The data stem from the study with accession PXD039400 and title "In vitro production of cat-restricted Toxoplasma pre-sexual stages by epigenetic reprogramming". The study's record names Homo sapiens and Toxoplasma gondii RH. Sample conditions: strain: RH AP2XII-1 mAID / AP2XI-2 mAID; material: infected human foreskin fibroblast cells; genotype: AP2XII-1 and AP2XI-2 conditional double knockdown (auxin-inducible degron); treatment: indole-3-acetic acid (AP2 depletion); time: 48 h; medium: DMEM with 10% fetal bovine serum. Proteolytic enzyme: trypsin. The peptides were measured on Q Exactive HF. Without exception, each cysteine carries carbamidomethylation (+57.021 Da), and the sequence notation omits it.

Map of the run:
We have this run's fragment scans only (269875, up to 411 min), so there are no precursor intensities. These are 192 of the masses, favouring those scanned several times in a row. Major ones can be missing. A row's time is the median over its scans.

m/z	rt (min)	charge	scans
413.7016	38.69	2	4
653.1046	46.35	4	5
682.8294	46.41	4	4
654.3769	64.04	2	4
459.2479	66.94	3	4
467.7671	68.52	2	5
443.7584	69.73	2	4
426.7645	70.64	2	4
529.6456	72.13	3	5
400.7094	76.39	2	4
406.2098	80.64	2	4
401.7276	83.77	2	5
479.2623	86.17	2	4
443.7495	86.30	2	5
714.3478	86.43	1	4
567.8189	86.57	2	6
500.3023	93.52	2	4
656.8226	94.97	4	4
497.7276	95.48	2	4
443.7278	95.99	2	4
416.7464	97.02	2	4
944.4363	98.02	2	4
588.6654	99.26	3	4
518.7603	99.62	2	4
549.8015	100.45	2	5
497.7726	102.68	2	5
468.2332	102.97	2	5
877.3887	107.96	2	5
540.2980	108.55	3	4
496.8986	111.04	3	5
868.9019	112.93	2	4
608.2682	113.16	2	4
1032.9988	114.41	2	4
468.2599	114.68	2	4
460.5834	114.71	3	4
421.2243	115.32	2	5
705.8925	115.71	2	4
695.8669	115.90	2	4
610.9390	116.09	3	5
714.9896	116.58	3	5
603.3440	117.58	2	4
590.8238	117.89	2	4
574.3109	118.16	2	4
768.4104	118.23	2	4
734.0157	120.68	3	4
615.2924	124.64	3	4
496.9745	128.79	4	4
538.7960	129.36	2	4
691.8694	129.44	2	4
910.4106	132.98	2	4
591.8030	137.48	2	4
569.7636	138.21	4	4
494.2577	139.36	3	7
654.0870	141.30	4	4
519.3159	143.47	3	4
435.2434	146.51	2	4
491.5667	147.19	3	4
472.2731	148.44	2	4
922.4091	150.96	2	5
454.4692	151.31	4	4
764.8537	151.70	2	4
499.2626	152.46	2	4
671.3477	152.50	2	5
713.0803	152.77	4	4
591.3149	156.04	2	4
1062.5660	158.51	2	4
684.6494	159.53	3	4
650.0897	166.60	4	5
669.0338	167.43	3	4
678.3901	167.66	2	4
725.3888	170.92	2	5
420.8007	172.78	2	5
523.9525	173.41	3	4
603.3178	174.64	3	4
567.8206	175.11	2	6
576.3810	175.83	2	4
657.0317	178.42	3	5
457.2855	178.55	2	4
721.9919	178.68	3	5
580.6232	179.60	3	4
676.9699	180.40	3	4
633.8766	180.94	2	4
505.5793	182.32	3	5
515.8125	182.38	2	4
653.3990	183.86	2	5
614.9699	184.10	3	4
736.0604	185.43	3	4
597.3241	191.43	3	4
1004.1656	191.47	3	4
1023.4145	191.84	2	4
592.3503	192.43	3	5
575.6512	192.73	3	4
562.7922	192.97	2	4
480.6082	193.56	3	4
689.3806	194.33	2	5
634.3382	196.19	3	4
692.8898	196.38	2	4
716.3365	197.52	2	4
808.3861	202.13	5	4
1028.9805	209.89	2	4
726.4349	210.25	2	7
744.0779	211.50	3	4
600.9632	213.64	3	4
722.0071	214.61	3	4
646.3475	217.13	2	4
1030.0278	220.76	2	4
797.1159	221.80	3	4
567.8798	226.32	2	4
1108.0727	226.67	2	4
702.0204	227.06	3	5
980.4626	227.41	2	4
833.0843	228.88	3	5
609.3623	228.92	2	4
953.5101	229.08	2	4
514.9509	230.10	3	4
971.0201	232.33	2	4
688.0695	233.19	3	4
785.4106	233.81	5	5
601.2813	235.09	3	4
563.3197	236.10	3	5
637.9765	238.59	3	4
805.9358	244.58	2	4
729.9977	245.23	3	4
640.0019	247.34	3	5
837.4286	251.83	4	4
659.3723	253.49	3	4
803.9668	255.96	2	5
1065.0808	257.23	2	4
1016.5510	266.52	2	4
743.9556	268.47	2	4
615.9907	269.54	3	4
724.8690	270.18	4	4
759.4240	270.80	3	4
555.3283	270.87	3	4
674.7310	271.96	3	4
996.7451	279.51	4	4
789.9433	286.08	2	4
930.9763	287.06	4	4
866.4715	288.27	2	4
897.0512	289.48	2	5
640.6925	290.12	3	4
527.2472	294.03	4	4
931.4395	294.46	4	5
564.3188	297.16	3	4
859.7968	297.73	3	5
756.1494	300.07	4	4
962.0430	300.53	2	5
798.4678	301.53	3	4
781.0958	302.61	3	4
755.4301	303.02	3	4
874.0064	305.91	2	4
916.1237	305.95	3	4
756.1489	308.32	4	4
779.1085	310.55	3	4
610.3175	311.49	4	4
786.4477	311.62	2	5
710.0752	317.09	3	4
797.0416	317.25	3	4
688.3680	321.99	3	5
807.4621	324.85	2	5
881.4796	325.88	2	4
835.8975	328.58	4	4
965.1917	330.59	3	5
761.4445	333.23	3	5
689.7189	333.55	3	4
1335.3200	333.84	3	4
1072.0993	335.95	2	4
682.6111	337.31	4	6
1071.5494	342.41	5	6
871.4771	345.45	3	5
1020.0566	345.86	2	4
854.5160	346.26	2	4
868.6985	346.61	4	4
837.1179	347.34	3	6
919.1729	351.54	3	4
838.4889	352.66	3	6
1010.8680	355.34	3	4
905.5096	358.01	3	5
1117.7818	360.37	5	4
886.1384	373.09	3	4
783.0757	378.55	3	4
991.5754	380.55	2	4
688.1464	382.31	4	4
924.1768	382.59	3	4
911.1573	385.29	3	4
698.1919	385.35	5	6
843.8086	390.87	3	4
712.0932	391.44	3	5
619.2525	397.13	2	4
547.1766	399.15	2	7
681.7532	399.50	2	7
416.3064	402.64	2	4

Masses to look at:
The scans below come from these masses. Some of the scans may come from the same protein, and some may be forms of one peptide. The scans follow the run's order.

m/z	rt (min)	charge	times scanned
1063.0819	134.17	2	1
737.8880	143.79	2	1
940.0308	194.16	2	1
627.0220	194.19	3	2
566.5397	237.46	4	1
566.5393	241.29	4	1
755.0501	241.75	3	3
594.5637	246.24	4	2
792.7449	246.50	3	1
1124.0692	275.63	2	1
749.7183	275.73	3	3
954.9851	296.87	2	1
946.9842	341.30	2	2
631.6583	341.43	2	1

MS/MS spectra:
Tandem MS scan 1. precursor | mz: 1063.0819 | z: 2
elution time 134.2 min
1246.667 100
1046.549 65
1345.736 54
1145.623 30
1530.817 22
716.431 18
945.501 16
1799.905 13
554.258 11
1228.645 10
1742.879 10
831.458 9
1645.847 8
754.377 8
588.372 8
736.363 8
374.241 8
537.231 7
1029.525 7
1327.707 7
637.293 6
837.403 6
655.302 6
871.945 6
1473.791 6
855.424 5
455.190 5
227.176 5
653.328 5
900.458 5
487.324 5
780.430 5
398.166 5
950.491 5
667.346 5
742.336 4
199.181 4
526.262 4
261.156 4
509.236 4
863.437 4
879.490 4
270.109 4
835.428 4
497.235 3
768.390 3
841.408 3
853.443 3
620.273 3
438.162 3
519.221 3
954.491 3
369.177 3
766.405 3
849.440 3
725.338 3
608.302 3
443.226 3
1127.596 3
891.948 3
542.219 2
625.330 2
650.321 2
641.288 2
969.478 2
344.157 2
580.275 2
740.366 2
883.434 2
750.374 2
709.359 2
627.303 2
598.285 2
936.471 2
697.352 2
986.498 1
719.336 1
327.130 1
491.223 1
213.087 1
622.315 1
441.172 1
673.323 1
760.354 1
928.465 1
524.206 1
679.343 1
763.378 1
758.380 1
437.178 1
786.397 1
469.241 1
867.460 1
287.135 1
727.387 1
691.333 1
Shortlist:
1) IIVGPDGQVTVTNDGATILNK: 99%
Protein: T-complex protein 1 subunit epsilon (BN1205_047080, B9PUM9, Toxoplasma gondii)
Marked peaks:
- 199.181: a2
- 213.087: internal-PD
- 227.176: b2
- 261.156: y2
- 270.109: internal-GPD
- 327.130: internal-GPDG
- 369.177: internal-VGPD
- 374.241: y3
- 398.166: internal-PDGQ
- 487.324: y4
- 497.235: internal-PDGQV
- 588.372: y5
- 598.285: internal-PDGQVT
- 716.431: y7
- 780.430: b8
- 831.458: y8
- 863.437: y17-NH3++
- 871.945: y17++
- 879.490: b9
- 891.948: y18-NH3++
- 900.458: y18++
- 945.501: y9
- 1029.525: y10-NH3
- 1046.549: y10
- 1145.623: y11
- 1228.645: y12-H2O
- 1246.667: y12
- 1345.736: y13
- 1473.791: y14
- 1530.817: y15
- 1645.847: y16
- 1742.879: y17
- 1799.905: y18

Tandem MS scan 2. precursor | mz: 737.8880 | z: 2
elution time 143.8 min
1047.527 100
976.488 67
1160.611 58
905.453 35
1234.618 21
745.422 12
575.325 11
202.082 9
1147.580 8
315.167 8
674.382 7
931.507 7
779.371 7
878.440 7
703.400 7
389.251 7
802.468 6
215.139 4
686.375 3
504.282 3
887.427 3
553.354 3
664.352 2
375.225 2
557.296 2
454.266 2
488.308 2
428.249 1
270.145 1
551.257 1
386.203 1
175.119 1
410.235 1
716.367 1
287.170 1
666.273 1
Shortlist:
1) SNILAACAVADTLR: 99%
Protein: T-complex protein 1 subunit epsilon (BN1205_047080, B9PUM9, Toxoplasma gondii)
Marked peaks:
- 175.119: y1
- 202.082: b2
- 215.139: internal-TL
- 287.170: a3
- 315.167: b3
- 389.251: y3
- 428.249: b4
- 504.282: y4
- 674.382: y6
- 745.422: y7
- 905.453: y8
- 976.488: y9
- 1047.527: y10
- 1160.611: y11
Another precursor seems to contribute: ELSTDEVQSLLDK, 2+, precursor 738.88. Ions: y3 375.225, y4 488.308, y6 703.400, y7 802.468, y8 931.507, y10 1147.580, y11 1234.618

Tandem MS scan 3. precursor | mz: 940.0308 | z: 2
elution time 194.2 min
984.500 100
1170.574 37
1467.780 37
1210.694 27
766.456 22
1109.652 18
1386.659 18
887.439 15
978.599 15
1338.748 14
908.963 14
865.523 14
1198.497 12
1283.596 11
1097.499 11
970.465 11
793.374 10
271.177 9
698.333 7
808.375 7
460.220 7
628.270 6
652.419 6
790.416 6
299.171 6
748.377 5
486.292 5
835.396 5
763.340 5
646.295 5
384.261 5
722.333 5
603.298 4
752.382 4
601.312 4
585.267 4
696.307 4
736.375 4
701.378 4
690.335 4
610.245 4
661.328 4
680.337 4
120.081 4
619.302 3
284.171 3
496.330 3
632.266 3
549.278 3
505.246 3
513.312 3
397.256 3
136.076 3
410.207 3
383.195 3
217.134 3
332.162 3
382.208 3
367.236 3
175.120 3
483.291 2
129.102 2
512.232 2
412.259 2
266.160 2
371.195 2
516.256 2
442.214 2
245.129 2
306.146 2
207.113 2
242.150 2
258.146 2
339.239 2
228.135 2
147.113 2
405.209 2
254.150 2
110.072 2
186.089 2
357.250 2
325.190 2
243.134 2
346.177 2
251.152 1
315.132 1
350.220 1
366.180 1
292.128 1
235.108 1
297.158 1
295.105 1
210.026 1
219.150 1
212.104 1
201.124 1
Shortlist:
1) AGGLLEQTMLVNGVVLHK: 99%
Protein: T-complex protein 1 subunit epsilon (BN1205_047080, B9PUM9, Toxoplasma gondii)
Marked peaks:
- 110.072: imm(H)
- 129.102: y1-H2O
- 147.113: y1
- 186.089: b3
- 228.135: internal-GGL
- 266.160: y2-H2O
- 271.177: a4
- 284.171: y2
- 299.171: b4
- 346.177: internal-TML
- 350.220: internal-VLH
- 371.195: internal-LEQ
- 384.261: a5
- 397.256: y3
- 412.259: b5
- 496.330: y4
- 652.419: y6
- 752.382: b8-H2O
- 766.456: y7
- 865.523: y8
- 978.599: y9
- 1109.652: y10
- 1210.694: y11
- 1338.748: y12
- 1467.780: y13

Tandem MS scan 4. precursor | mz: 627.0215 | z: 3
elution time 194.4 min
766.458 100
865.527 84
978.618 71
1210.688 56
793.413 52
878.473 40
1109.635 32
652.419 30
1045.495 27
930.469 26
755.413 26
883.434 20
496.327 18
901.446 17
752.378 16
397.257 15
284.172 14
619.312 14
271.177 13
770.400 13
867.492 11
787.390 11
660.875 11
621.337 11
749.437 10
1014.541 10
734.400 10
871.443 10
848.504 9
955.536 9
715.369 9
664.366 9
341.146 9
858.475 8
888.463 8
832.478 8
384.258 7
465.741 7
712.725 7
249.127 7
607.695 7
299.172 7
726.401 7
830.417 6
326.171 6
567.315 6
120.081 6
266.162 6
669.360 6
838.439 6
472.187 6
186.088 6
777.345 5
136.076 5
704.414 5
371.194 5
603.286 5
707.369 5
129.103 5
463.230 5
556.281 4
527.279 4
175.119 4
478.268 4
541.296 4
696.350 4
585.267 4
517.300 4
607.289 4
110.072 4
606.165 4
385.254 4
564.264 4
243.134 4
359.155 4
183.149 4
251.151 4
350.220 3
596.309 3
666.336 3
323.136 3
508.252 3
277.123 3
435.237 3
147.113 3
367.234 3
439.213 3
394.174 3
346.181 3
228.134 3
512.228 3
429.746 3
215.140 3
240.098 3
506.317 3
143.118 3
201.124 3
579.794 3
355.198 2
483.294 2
The same neutral mass as scan 3, at another charge and at about the same time. Recurring here: scan 3's y3, y4, y6, y7, y8, y9, y10 and y11.
Shortlist:
1) AGGLLEQTMLVNGVVLHK: 99%
Protein: T-complex protein 1 subunit epsilon (BN1205_047080, B9PUM9, Toxoplasma gondii)
Marked peaks:
- 110.072: imm(H)
- 129.103: y1-H2O
- 147.113: y1
- 186.088: b3
- 215.140: internal-LE-CO
- 228.134: internal-GGL
- 243.134: internal-LE
- 251.151: internal-LH
- 266.162: y2-H2O
- 271.177: a4
- 284.172: y2
- 299.172: b4
- 341.146: internal-EQT-H2O
- 346.181: internal-TML
- 350.220: internal-VLH
- 359.155: internal-EQT
- 371.194: internal-LEQ
- 397.257: y3
- 496.327: y4
- 541.296: b6
- 621.337: precursor-NH3+++
- 652.419: y6
- 660.875: y12-H2O++
- 669.360: b7
- 734.400: y13++
- 749.437: y7-NH3
- 766.458: y7
- 770.400: b8
- 848.504: y8-NH3
- 858.475: b17-NH3++
- 865.527: y8
- 867.492: y16-NH3++
- 883.434: b9-H2O
- 901.446: b9
- 978.618: y9
- 1014.541: b10
- 1109.635: y10
- 1210.688: y11

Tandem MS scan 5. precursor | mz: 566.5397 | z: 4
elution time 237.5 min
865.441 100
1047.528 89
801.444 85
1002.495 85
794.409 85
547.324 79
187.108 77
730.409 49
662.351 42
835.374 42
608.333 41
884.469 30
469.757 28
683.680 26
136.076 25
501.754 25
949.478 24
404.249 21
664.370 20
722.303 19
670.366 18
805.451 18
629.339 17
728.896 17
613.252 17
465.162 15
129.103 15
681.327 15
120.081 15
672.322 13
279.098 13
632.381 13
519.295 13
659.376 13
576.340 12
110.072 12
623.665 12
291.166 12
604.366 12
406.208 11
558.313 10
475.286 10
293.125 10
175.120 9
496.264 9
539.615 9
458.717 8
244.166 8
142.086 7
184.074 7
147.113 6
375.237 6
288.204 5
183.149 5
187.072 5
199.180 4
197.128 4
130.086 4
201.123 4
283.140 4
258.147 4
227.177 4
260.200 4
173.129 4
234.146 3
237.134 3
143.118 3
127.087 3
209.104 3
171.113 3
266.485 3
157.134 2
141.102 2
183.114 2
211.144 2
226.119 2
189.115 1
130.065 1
Shortlist:
1) DVYDADKELLVHAAM[+15.9949]TALGSK: 99%
Protein: T-complex protein 1 subunit epsilon (BN1205_047080, B9PUM9, Toxoplasma gondii)
Marked peaks:
- 110.072: imm(H)
- 129.103: y1-H2O
- 130.086: y1-NH3
- 136.076: imm(Y)
- 147.113: y1
- 187.108: a2
- 234.146: y2
- 291.166: y3
- 404.249: y4
- 465.162: internal-YDAD
- 469.757: y10-CH4SO++
- 475.286: y5
- 501.754: y10++
- 576.340: y6
- 629.339: y18+++
- 664.370: y13++
- 683.680: y19+++
- 728.896: y14++
- 730.409: y8-CH4SO
- 794.409: y8
- 801.444: y9-CH4SO
- 865.441: y9
- 1002.495: y10

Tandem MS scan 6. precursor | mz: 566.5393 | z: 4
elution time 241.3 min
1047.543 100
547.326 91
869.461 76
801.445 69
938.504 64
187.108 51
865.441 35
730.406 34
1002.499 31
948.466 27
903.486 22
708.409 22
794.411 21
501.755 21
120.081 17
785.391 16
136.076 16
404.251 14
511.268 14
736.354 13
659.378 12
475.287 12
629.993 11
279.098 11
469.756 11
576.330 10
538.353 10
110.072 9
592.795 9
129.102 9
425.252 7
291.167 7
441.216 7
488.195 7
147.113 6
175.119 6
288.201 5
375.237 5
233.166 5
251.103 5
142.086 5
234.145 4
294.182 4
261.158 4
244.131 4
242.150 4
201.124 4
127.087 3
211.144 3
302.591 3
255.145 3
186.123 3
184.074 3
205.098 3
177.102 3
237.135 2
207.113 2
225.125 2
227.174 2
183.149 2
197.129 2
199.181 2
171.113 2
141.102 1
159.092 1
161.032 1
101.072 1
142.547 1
The same precursor as scan 5, but 4 min later. Shared peaks include scan 5's y3, y4, y5, y6, y8, y9, y10 and y10++.
Shortlist:
1) DVYDADKELLVHAAM[+15.9949]TALGSK: 90%
Protein: T-complex protein 1 subunit epsilon (BN1205_047080, B9PUM9, Toxoplasma gondii)
Marked peaks:
- 110.072: imm(H)
- 129.102: y1-H2O
- 136.076: imm(Y)
- 147.113: y1
- 187.108: a2
- 234.145: y2
- 242.150: internal-ALG
- 291.167: y3
- 404.251: y4
- 469.756: y10-CH4SO++
- 475.287: y5
- 501.755: y10++
- 576.330: y6
- 730.406: y8-CH4SO
- 794.411: y8
- 801.445: y9-CH4SO
- 865.441: y9
- 938.504: y10-CH4SO
- 1002.499: y10

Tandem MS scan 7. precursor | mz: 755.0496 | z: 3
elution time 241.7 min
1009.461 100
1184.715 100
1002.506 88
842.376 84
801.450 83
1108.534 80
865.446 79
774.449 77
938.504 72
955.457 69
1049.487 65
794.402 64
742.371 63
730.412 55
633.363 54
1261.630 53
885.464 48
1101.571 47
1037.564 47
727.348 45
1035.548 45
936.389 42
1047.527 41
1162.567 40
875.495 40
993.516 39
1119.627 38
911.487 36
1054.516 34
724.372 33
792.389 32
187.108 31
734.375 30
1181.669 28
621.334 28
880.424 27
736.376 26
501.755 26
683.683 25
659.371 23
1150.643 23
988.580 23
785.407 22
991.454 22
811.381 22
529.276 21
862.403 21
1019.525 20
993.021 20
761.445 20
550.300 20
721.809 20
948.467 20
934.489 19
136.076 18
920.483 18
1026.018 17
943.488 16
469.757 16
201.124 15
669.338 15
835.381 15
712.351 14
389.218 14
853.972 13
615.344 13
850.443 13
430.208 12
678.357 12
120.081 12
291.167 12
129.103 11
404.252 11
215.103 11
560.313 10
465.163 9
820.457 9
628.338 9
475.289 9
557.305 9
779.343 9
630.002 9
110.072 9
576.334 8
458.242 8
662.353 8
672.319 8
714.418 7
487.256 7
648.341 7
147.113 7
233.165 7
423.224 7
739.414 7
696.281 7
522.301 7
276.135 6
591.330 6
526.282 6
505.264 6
The same neutral mass as scan 6, at another charge and at about the same time. Recurring here: scan 6's y3, y4, y5, y6, y8, y9, y10 and y10++.
Shortlist:
1) DVYDADKELLVHAAM[+15.9949]TALGSK: 99%
Protein: T-complex protein 1 subunit epsilon (BN1205_047080, B9PUM9, Toxoplasma gondii)
Marked peaks:
- 110.072: imm(H)
- 129.103: y1-H2O
- 136.076: imm(Y)
- 147.113: y1
- 187.108: a2
- 215.103: b2
- 291.167: y3
- 404.252: y4
- 465.163: internal-YDAD
- 469.757: y10-CH4SO++
- 475.289: y5
- 501.755: y10++
- 576.334: y6
- 659.371: y7-CH4SO
- 683.683: y19+++
- 730.412: y8-CH4SO
- 794.402: y8
- 801.450: y9-CH4SO
- 865.446: y9
- 911.487: y18-CH4SO++
- 934.489: y18-H2O++
- 936.389: b8
- 938.504: y10-CH4SO
- 943.488: y18++
- 1002.506: y10
- 1049.487: b9
- 1101.571: y11
- 1162.567: b10
- 1261.630: b11

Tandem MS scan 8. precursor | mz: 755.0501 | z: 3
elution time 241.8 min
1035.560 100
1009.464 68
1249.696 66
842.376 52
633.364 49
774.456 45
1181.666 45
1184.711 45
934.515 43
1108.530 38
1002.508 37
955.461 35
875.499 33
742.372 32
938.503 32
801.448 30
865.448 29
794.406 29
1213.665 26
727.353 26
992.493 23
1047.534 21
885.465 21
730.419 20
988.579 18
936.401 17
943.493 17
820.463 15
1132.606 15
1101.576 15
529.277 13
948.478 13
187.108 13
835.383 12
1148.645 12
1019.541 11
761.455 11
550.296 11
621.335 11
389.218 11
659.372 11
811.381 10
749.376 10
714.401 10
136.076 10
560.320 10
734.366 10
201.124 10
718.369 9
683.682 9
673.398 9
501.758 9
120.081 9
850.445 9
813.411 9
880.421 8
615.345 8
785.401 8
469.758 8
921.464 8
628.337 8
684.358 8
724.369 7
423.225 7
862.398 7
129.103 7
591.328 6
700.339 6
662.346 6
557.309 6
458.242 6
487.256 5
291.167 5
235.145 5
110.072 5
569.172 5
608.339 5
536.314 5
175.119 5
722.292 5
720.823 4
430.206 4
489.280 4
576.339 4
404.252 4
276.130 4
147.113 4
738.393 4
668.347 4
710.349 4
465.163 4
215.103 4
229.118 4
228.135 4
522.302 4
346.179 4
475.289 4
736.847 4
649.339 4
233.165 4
Same neutral mass as scan 6, at another charge. Shared peaks include scan 6's y3, y4, y5, y6, y8, y9, y10 and y10++.
Shortlist:
1) DVYDADKELLVHAAM[+15.9949]TALGSK: 99%
Protein: T-complex protein 1 subunit epsilon (BN1205_047080, B9PUM9, Toxoplasma gondii)
Marked peaks:
- 110.072: imm(H)
- 129.103: y1-H2O
- 136.076: imm(Y)
- 147.113: y1
- 187.108: a2
- 215.103: b2
- 291.167: y3
- 404.252: y4
- 469.758: y10-CH4SO++
- 475.289: y5
- 501.758: y10++
- 576.339: y6
- 659.372: y7-CH4SO
- 683.682: y19+++
- 749.376: precursor-NH3+++
- 794.406: y8
- 801.448: y9-CH4SO
- 865.448: y9
- 936.401: b8
- 938.503: y10-CH4SO
- 943.493: y18++
- 1002.508: y10
- 1101.576: y11

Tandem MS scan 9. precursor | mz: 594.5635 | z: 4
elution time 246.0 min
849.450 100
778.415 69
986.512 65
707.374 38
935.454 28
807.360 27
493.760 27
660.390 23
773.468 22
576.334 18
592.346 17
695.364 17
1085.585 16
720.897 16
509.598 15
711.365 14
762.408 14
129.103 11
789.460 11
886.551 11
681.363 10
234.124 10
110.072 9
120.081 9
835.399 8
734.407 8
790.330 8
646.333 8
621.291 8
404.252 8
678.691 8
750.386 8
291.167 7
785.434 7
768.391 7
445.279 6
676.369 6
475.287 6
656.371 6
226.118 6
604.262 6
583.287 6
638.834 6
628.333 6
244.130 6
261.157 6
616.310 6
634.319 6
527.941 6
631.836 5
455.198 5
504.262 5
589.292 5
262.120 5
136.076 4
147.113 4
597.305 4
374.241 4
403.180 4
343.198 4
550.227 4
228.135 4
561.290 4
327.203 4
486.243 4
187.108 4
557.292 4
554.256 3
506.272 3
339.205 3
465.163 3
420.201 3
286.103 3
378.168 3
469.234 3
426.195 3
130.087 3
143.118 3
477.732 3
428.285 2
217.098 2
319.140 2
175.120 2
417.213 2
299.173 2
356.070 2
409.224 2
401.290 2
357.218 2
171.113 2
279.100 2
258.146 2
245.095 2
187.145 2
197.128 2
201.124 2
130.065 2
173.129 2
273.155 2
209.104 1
Compared with scan 5, the neutral mass is about 112.10 Da heavier. Shared peaks include scan 5's y1, y3, y4, y5 and y6.
Shortlist:
1) KDVYDADKELLVHAAMTALGSK: 99%
Protein: T-complex protein 1 subunit epsilon (BN1205_047080, B9PUM9, Toxoplasma gondii)
Marked peaks:
- 110.072: imm(H)
- 129.103: y1-H2O
- 130.087: y1-NH3
- 136.076: imm(Y)
- 143.118: internal-LG-CO
- 147.113: y1
- 171.113: internal-LG
- 209.104: internal-HA
- 226.118: b2-H2O
- 244.130: b2
- 258.146: internal-KE
- 273.155: y3-H2O
- 279.100: internal-YD
- 291.167: y3
- 343.198: b3
- 378.168: internal-DVY
- 404.252: y4
- 465.163: internal-YDAD
- 475.287: y5
- 493.760: y10++
- 509.598: b13+++
- 576.334: y6
- 589.292: b10++
- 604.262: b5-NH3
- 621.291: b5
- 634.319: b17+++
- 656.371: y13++
- 695.364: b12++
- 707.374: y7
- 711.365: y20+++
- 720.897: y14++
- 778.415: y8
- 790.330: b7-NH3
- 807.360: b7
- 849.450: y9
- 935.454: b8
- 986.512: y10
- 1085.585: y11

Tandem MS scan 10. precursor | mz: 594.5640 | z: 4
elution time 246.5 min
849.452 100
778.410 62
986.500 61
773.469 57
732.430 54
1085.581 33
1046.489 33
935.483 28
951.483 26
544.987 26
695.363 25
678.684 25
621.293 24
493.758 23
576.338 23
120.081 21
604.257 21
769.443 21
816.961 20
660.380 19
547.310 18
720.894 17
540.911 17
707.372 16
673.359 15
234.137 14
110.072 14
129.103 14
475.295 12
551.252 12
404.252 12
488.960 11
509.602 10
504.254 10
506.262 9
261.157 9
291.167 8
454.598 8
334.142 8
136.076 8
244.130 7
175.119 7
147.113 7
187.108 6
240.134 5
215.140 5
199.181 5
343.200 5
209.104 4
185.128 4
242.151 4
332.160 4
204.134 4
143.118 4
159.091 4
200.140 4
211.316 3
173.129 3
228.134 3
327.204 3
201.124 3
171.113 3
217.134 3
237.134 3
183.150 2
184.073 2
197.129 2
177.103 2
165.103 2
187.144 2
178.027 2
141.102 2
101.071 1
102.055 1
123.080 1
Same precursor as scan 9. The peaks in common include that scan's y6, y7, y8, y9, y10, y10++, y11 and y14++.
Shortlist:
1) KDVYDADKELLVHAAMTALGSK: 99%
Protein: T-complex protein 1 subunit epsilon (BN1205_047080, B9PUM9, Toxoplasma gondii)
Marked peaks:
- 102.055: imm(E)
- 110.072: imm(H)
- 129.103: y1-H2O
- 136.076: imm(Y)
- 143.118: internal-LG-CO
- 147.113: y1
- 171.113: internal-LG
- 185.128: internal-AL
- 209.104: internal-HA
- 237.134: internal-VH
- 242.151: internal-ALG
- 244.130: b2
- 291.167: y3
- 343.200: b3
- 404.252: y4
- 475.295: y5
- 493.758: y10++
- 506.262: b4
- 509.602: b13+++
- 576.338: y6
- 604.257: b5-NH3
- 621.293: b5
- 695.363: b12++
- 707.372: y7
- 720.894: y14++
- 778.410: y8
- 849.452: y9
- 935.483: y18++
- 986.500: y10
- 1046.489: b9-H2O
- 1085.581: y11

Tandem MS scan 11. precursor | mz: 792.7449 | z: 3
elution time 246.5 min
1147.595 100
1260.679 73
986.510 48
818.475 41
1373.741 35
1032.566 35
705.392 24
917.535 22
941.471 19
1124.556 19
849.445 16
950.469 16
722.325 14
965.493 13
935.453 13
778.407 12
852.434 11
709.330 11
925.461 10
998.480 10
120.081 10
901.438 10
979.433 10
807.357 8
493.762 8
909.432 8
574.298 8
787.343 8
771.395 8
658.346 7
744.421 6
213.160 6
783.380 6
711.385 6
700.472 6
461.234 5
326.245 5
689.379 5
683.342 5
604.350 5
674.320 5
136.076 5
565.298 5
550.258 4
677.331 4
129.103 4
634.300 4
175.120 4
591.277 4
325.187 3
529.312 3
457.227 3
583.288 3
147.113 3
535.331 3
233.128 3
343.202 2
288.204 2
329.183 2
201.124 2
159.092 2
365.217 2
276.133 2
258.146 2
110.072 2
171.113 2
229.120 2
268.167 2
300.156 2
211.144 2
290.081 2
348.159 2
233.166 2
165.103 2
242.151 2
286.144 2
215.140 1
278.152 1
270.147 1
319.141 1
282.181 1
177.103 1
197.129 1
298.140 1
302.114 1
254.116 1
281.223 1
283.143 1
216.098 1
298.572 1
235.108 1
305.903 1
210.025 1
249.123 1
Shortlist:
1) KDVYDADKELLVHAAMTALGSK isolated at M+1: 55%
Protein: T-complex protein 1 subunit epsilon (BN1205_047080, B9PUM9, Toxoplasma gondii), if the peptide is right
Marked peaks:
- 110.072: imm(H)
- 129.103: y1-H2O
- 136.076: imm(Y)
- 147.113: y1
- 325.187: b3-H2O
- 343.202: b3
- 493.762: y10++
- 674.320: b6-H2O
- 778.407: y8
- 807.357: b7
- 849.445: y9
- 935.453: b8
- 986.510: y10

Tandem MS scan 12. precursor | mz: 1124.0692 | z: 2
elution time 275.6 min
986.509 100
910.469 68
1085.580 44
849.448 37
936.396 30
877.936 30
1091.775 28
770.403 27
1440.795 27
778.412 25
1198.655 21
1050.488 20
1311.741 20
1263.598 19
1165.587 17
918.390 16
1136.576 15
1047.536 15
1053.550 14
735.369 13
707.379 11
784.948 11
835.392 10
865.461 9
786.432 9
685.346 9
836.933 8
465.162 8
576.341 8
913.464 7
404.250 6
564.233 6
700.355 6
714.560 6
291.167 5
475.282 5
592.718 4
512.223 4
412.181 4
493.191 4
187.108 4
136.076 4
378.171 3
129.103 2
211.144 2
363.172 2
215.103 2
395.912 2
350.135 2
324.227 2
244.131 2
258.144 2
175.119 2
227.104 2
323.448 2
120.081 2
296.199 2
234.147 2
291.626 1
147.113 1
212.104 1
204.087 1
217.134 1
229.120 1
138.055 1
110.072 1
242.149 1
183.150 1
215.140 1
Compared with scan 7, the neutral mass is about 16.00 Da lighter. Shared peaks include that scan's b2, b8, y1, y3, y4, y5 and y6. Moved by the same mass: that scan's y8 to 778.412, y9 to 849.448, y10 to 986.509, y11 to 1085.580.
Shortlist:
1) DVYDADKELLVHAAMTALGSK: 99%
Protein: T-complex protein 1 subunit epsilon (BN1205_047080, B9PUM9, Toxoplasma gondii)
Marked peaks:
- 110.072: imm(H)
- 129.103: y1-H2O
- 136.076: imm(Y)
- 147.113: y1
- 187.108: a2
- 215.103: b2
- 234.147: y2
- 242.149: internal-ALG
- 244.131: internal-DK
- 258.144: internal-KE
- 291.167: y3
- 350.135: internal-YDA
- 378.171: b3
- 404.250: y4
- 465.162: internal-YDAD
- 475.282: y5
- 493.191: b4
- 564.233: b5
- 576.341: y6
- 707.379: y7
- 735.369: b13++
- 778.412: y8
- 784.948: y15++
- 849.448: y9
- 877.936: b16-H2O++
- 918.390: b8-H2O
- 936.396: b8
- 986.509: y10
- 1085.580: y11
- 1198.655: y12
- 1311.741: y13
- 1440.795: y14

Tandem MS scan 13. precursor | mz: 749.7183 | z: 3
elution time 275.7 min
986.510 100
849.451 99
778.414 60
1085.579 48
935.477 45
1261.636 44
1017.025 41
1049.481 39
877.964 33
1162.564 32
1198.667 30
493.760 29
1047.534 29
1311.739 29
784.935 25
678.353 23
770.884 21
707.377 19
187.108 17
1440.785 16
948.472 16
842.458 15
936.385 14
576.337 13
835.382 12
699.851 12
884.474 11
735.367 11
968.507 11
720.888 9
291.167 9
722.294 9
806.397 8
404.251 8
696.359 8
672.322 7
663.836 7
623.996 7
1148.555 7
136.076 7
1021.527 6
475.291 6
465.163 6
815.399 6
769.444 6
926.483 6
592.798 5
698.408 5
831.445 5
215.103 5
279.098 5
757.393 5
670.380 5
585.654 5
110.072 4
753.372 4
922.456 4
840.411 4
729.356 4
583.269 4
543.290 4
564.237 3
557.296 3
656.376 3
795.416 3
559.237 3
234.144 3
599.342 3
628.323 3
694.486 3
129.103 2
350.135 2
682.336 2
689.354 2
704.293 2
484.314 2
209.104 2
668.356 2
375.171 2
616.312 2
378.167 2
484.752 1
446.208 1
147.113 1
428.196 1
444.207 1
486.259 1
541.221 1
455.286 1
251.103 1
Same neutral mass as scan 12, at another charge and at about the same time. Shared peaks include that scan's y7, y8, y9, y10, y11, y12, y13 and y14.
Shortlist:
1) DVYDADKELLVHAAMTALGSK: 99%
Protein: T-complex protein 1 subunit epsilon (BN1205_047080, B9PUM9, Toxoplasma gondii)
Marked peaks:
- 110.072: imm(H)
- 129.103: y1-H2O
- 136.076: imm(Y)
- 147.113: y1
- 187.108: a2
- 209.104: internal-HA
- 215.103: b2
- 234.144: y2
- 251.103: internal-YD-CO
- 279.098: internal-YD
- 291.167: y3
- 350.135: internal-YDA
- 375.171: internal-AAMT
- 378.167: b3
- 404.251: y4
- 444.207: internal-ADKE
- 455.286: internal-ELLV
- 465.163: internal-YDAD
- 475.291: y5
- 484.314: internal-KELL
- 484.752: y10-H2O++
- 486.259: internal-DKEL
- 493.760: y10++
- 543.290: y11++
- 564.237: b5
- 576.337: y6
- 623.996: y18+++
- 656.376: y13++
- 678.353: y19+++
- 699.851: b12++
- 707.377: y7
- 735.367: b13++
- 770.884: b14++
- 778.414: y8
- 831.445: y9-H2O
- 842.458: y16++
- 849.451: y9
- 922.456: b17++
- 926.483: y18-H2O++
- 936.385: b8
- 968.507: y10-H2O
- 986.510: y10
- 1017.025: y19++
- 1049.481: b9
- 1085.579: y11
- 1162.564: b10
- 1198.667: y12
- 1261.636: b11
- 1311.739: y13
- 1440.785: y14

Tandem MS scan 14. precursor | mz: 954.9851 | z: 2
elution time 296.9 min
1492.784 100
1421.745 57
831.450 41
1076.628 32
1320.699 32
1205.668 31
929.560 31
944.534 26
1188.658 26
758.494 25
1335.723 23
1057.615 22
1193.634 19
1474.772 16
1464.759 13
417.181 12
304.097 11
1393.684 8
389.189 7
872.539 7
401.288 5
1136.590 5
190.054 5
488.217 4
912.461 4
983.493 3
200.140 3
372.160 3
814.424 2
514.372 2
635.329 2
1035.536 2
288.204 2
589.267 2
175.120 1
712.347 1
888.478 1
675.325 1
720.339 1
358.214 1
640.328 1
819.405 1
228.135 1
Shortlist:
1) [+42.0106]-M[+15.9949]NIATDEFGNPFIILR: 99%
Protein: T-complex protein 1 subunit epsilon (BN1205_047080, B9PUM9, Toxoplasma gondii)
Marked peaks:
- 175.120: y1
- 190.054: b1
- 200.140: internal-NI-CO
- 228.135: internal-NI
- 288.204: y2
- 304.097: b2
- 358.214: internal-PFI
- 389.189: a3
- 401.288: y3
- 417.181: b3
- 488.217: b4
- 514.372: y4
- 589.267: b5
- 758.494: y6
- 872.539: y7
- 929.560: y8
- 1076.628: y9
- 1205.668: y10
- 1320.699: y11
- 1421.745: y12
- 1474.772: y13-H2O
- 1492.784: y13
Another precursor seems to contribute: LAMQEFMILPVGAANFR, 2+, precursor 954.50. Ions: y6 635.329, b6 720.339, y8 831.450, y9 944.534, y10 1057.615, y11 1188.658, y12 1335.723

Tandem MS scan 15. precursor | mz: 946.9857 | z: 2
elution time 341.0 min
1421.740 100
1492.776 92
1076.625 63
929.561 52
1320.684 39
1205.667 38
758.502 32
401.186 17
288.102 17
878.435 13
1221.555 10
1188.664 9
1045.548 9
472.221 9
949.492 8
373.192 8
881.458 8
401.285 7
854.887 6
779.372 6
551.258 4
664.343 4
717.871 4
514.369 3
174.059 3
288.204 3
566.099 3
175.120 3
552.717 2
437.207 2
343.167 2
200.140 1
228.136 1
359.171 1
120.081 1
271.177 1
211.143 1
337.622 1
Against scan 14, this peptide measures about 16.00 Da lighter. Shared peaks include that scan's y4, y6, y8, y9, y10, y11, y12 and y13. Moved by the same mass: scan 14's b1 to 174.059, b2 to 288.102, b3 to 401.186, b4 to 472.221.
Shortlist:
1) [+42.0106]-MNIATDEFGNPFIILR: 99%
Protein: T-complex protein 1 subunit epsilon (BN1205_047080, B9PUM9, Toxoplasma gondii)
Marked peaks:
- 120.081: imm(F)
- 174.059: b1
- 175.120: y1
- 200.140: internal-NI-CO
- 228.136: internal-NI
- 271.177: y2-NH3
- 288.102: b2
- 288.204: y2
- 359.171: internal-NPF
- 373.192: a3
- 401.186: b3
- 401.285: y3
- 472.221: b4
- 514.369: y4
- 758.502: y6
- 929.561: y8
- 1076.625: y9
- 1188.664: y10-NH3
- 1205.667: y10
- 1320.684: y11
- 1421.740: y12
- 1492.776: y13

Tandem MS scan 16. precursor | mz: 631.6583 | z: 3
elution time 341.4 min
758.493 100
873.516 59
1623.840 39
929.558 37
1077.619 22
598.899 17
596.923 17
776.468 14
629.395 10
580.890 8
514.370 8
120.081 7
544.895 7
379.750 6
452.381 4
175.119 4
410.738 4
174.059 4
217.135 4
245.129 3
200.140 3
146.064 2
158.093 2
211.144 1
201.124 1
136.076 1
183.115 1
Same neutral mass as scan 15, at another charge and at about the same time. The peaks in common include that scan's b1, y1, y4, y6 and y8.
Shortlist:
1) [+42.0106]-MNIATDEFGNPFIILR: 90%
Protein: T-complex protein 1 subunit epsilon (BN1205_047080, B9PUM9, Toxoplasma gondii)
Marked peaks:
- 120.081: imm(F)
- 146.064: a1
- 158.093: y1-NH3
- 174.059: b1
- 175.119: y1
- 217.135: internal-PF-CO
- 245.129: internal-PF
- 379.750: y6++
- 514.370: y4
- 758.493: y6
- 929.558: y8

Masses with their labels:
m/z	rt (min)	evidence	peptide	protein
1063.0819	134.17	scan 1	IIVGPDGQVTVTNDGATILNK	T-complex protein 1 subunit epsilon (B9PUM9)
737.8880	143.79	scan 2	SNILAACAVADTLR	T-complex protein 1 subunit epsilon (B9PUM9)
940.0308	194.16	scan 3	AGGLLEQTMLVNGVVLHK	T-complex protein 1 subunit epsilon (B9PUM9)
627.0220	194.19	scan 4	AGGLLEQTMLVNGVVLHK	T-complex protein 1 subunit epsilon (B9PUM9)
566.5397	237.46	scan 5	DVYDADKELLVHAAM[+15.9949]TALGSK	T-complex protein 1 subunit epsilon (B9PUM9)
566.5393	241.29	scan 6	DVYDADKELLVHAAM[+15.9949]TALGSK	T-complex protein 1 subunit epsilon (B9PUM9)
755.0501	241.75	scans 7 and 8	DVYDADKELLVHAAM[+15.9949]TALGSK	T-complex protein 1 subunit epsilon (B9PUM9)
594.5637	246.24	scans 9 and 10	KDVYDADKELLVHAAMTALGSK	T-complex protein 1 subunit epsilon (B9PUM9)
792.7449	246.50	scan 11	KDVYDADKELLVHAAMTALGSK isolated at M+1 (uncertain)	T-complex protein 1 subunit epsilon (B9PUM9), if the peptide is right
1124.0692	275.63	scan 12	DVYDADKELLVHAAMTALGSK	T-complex protein 1 subunit epsilon (B9PUM9)
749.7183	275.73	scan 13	DVYDADKELLVHAAMTALGSK	T-complex protein 1 subunit epsilon (B9PUM9)
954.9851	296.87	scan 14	[+42.0106]-M[+15.9949]NIATDEFGNPFIILR	T-complex protein 1 subunit epsilon (B9PUM9)
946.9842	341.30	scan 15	[+42.0106]-MNIATDEFGNPFIILR	T-complex protein 1 subunit epsilon (B9PUM9)
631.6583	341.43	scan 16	[+42.0106]-MNIATDEFGNPFIILR	T-complex protein 1 subunit epsilon (B9PUM9)

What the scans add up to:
- Scans 1, 2, 3, 4, 5, 6, 7, 8, 9, 10, 12, 13, 14, 15 and 16: 6 peptides of T-complex protein 1 subunit epsilon (BN1205_047080, B9PUM9, Toxoplasma gondii). These scans cover residues 1-16, 32-45, 56-76, 151-172 and 211-228 of its 536 residues. Scan 11 may belong here too.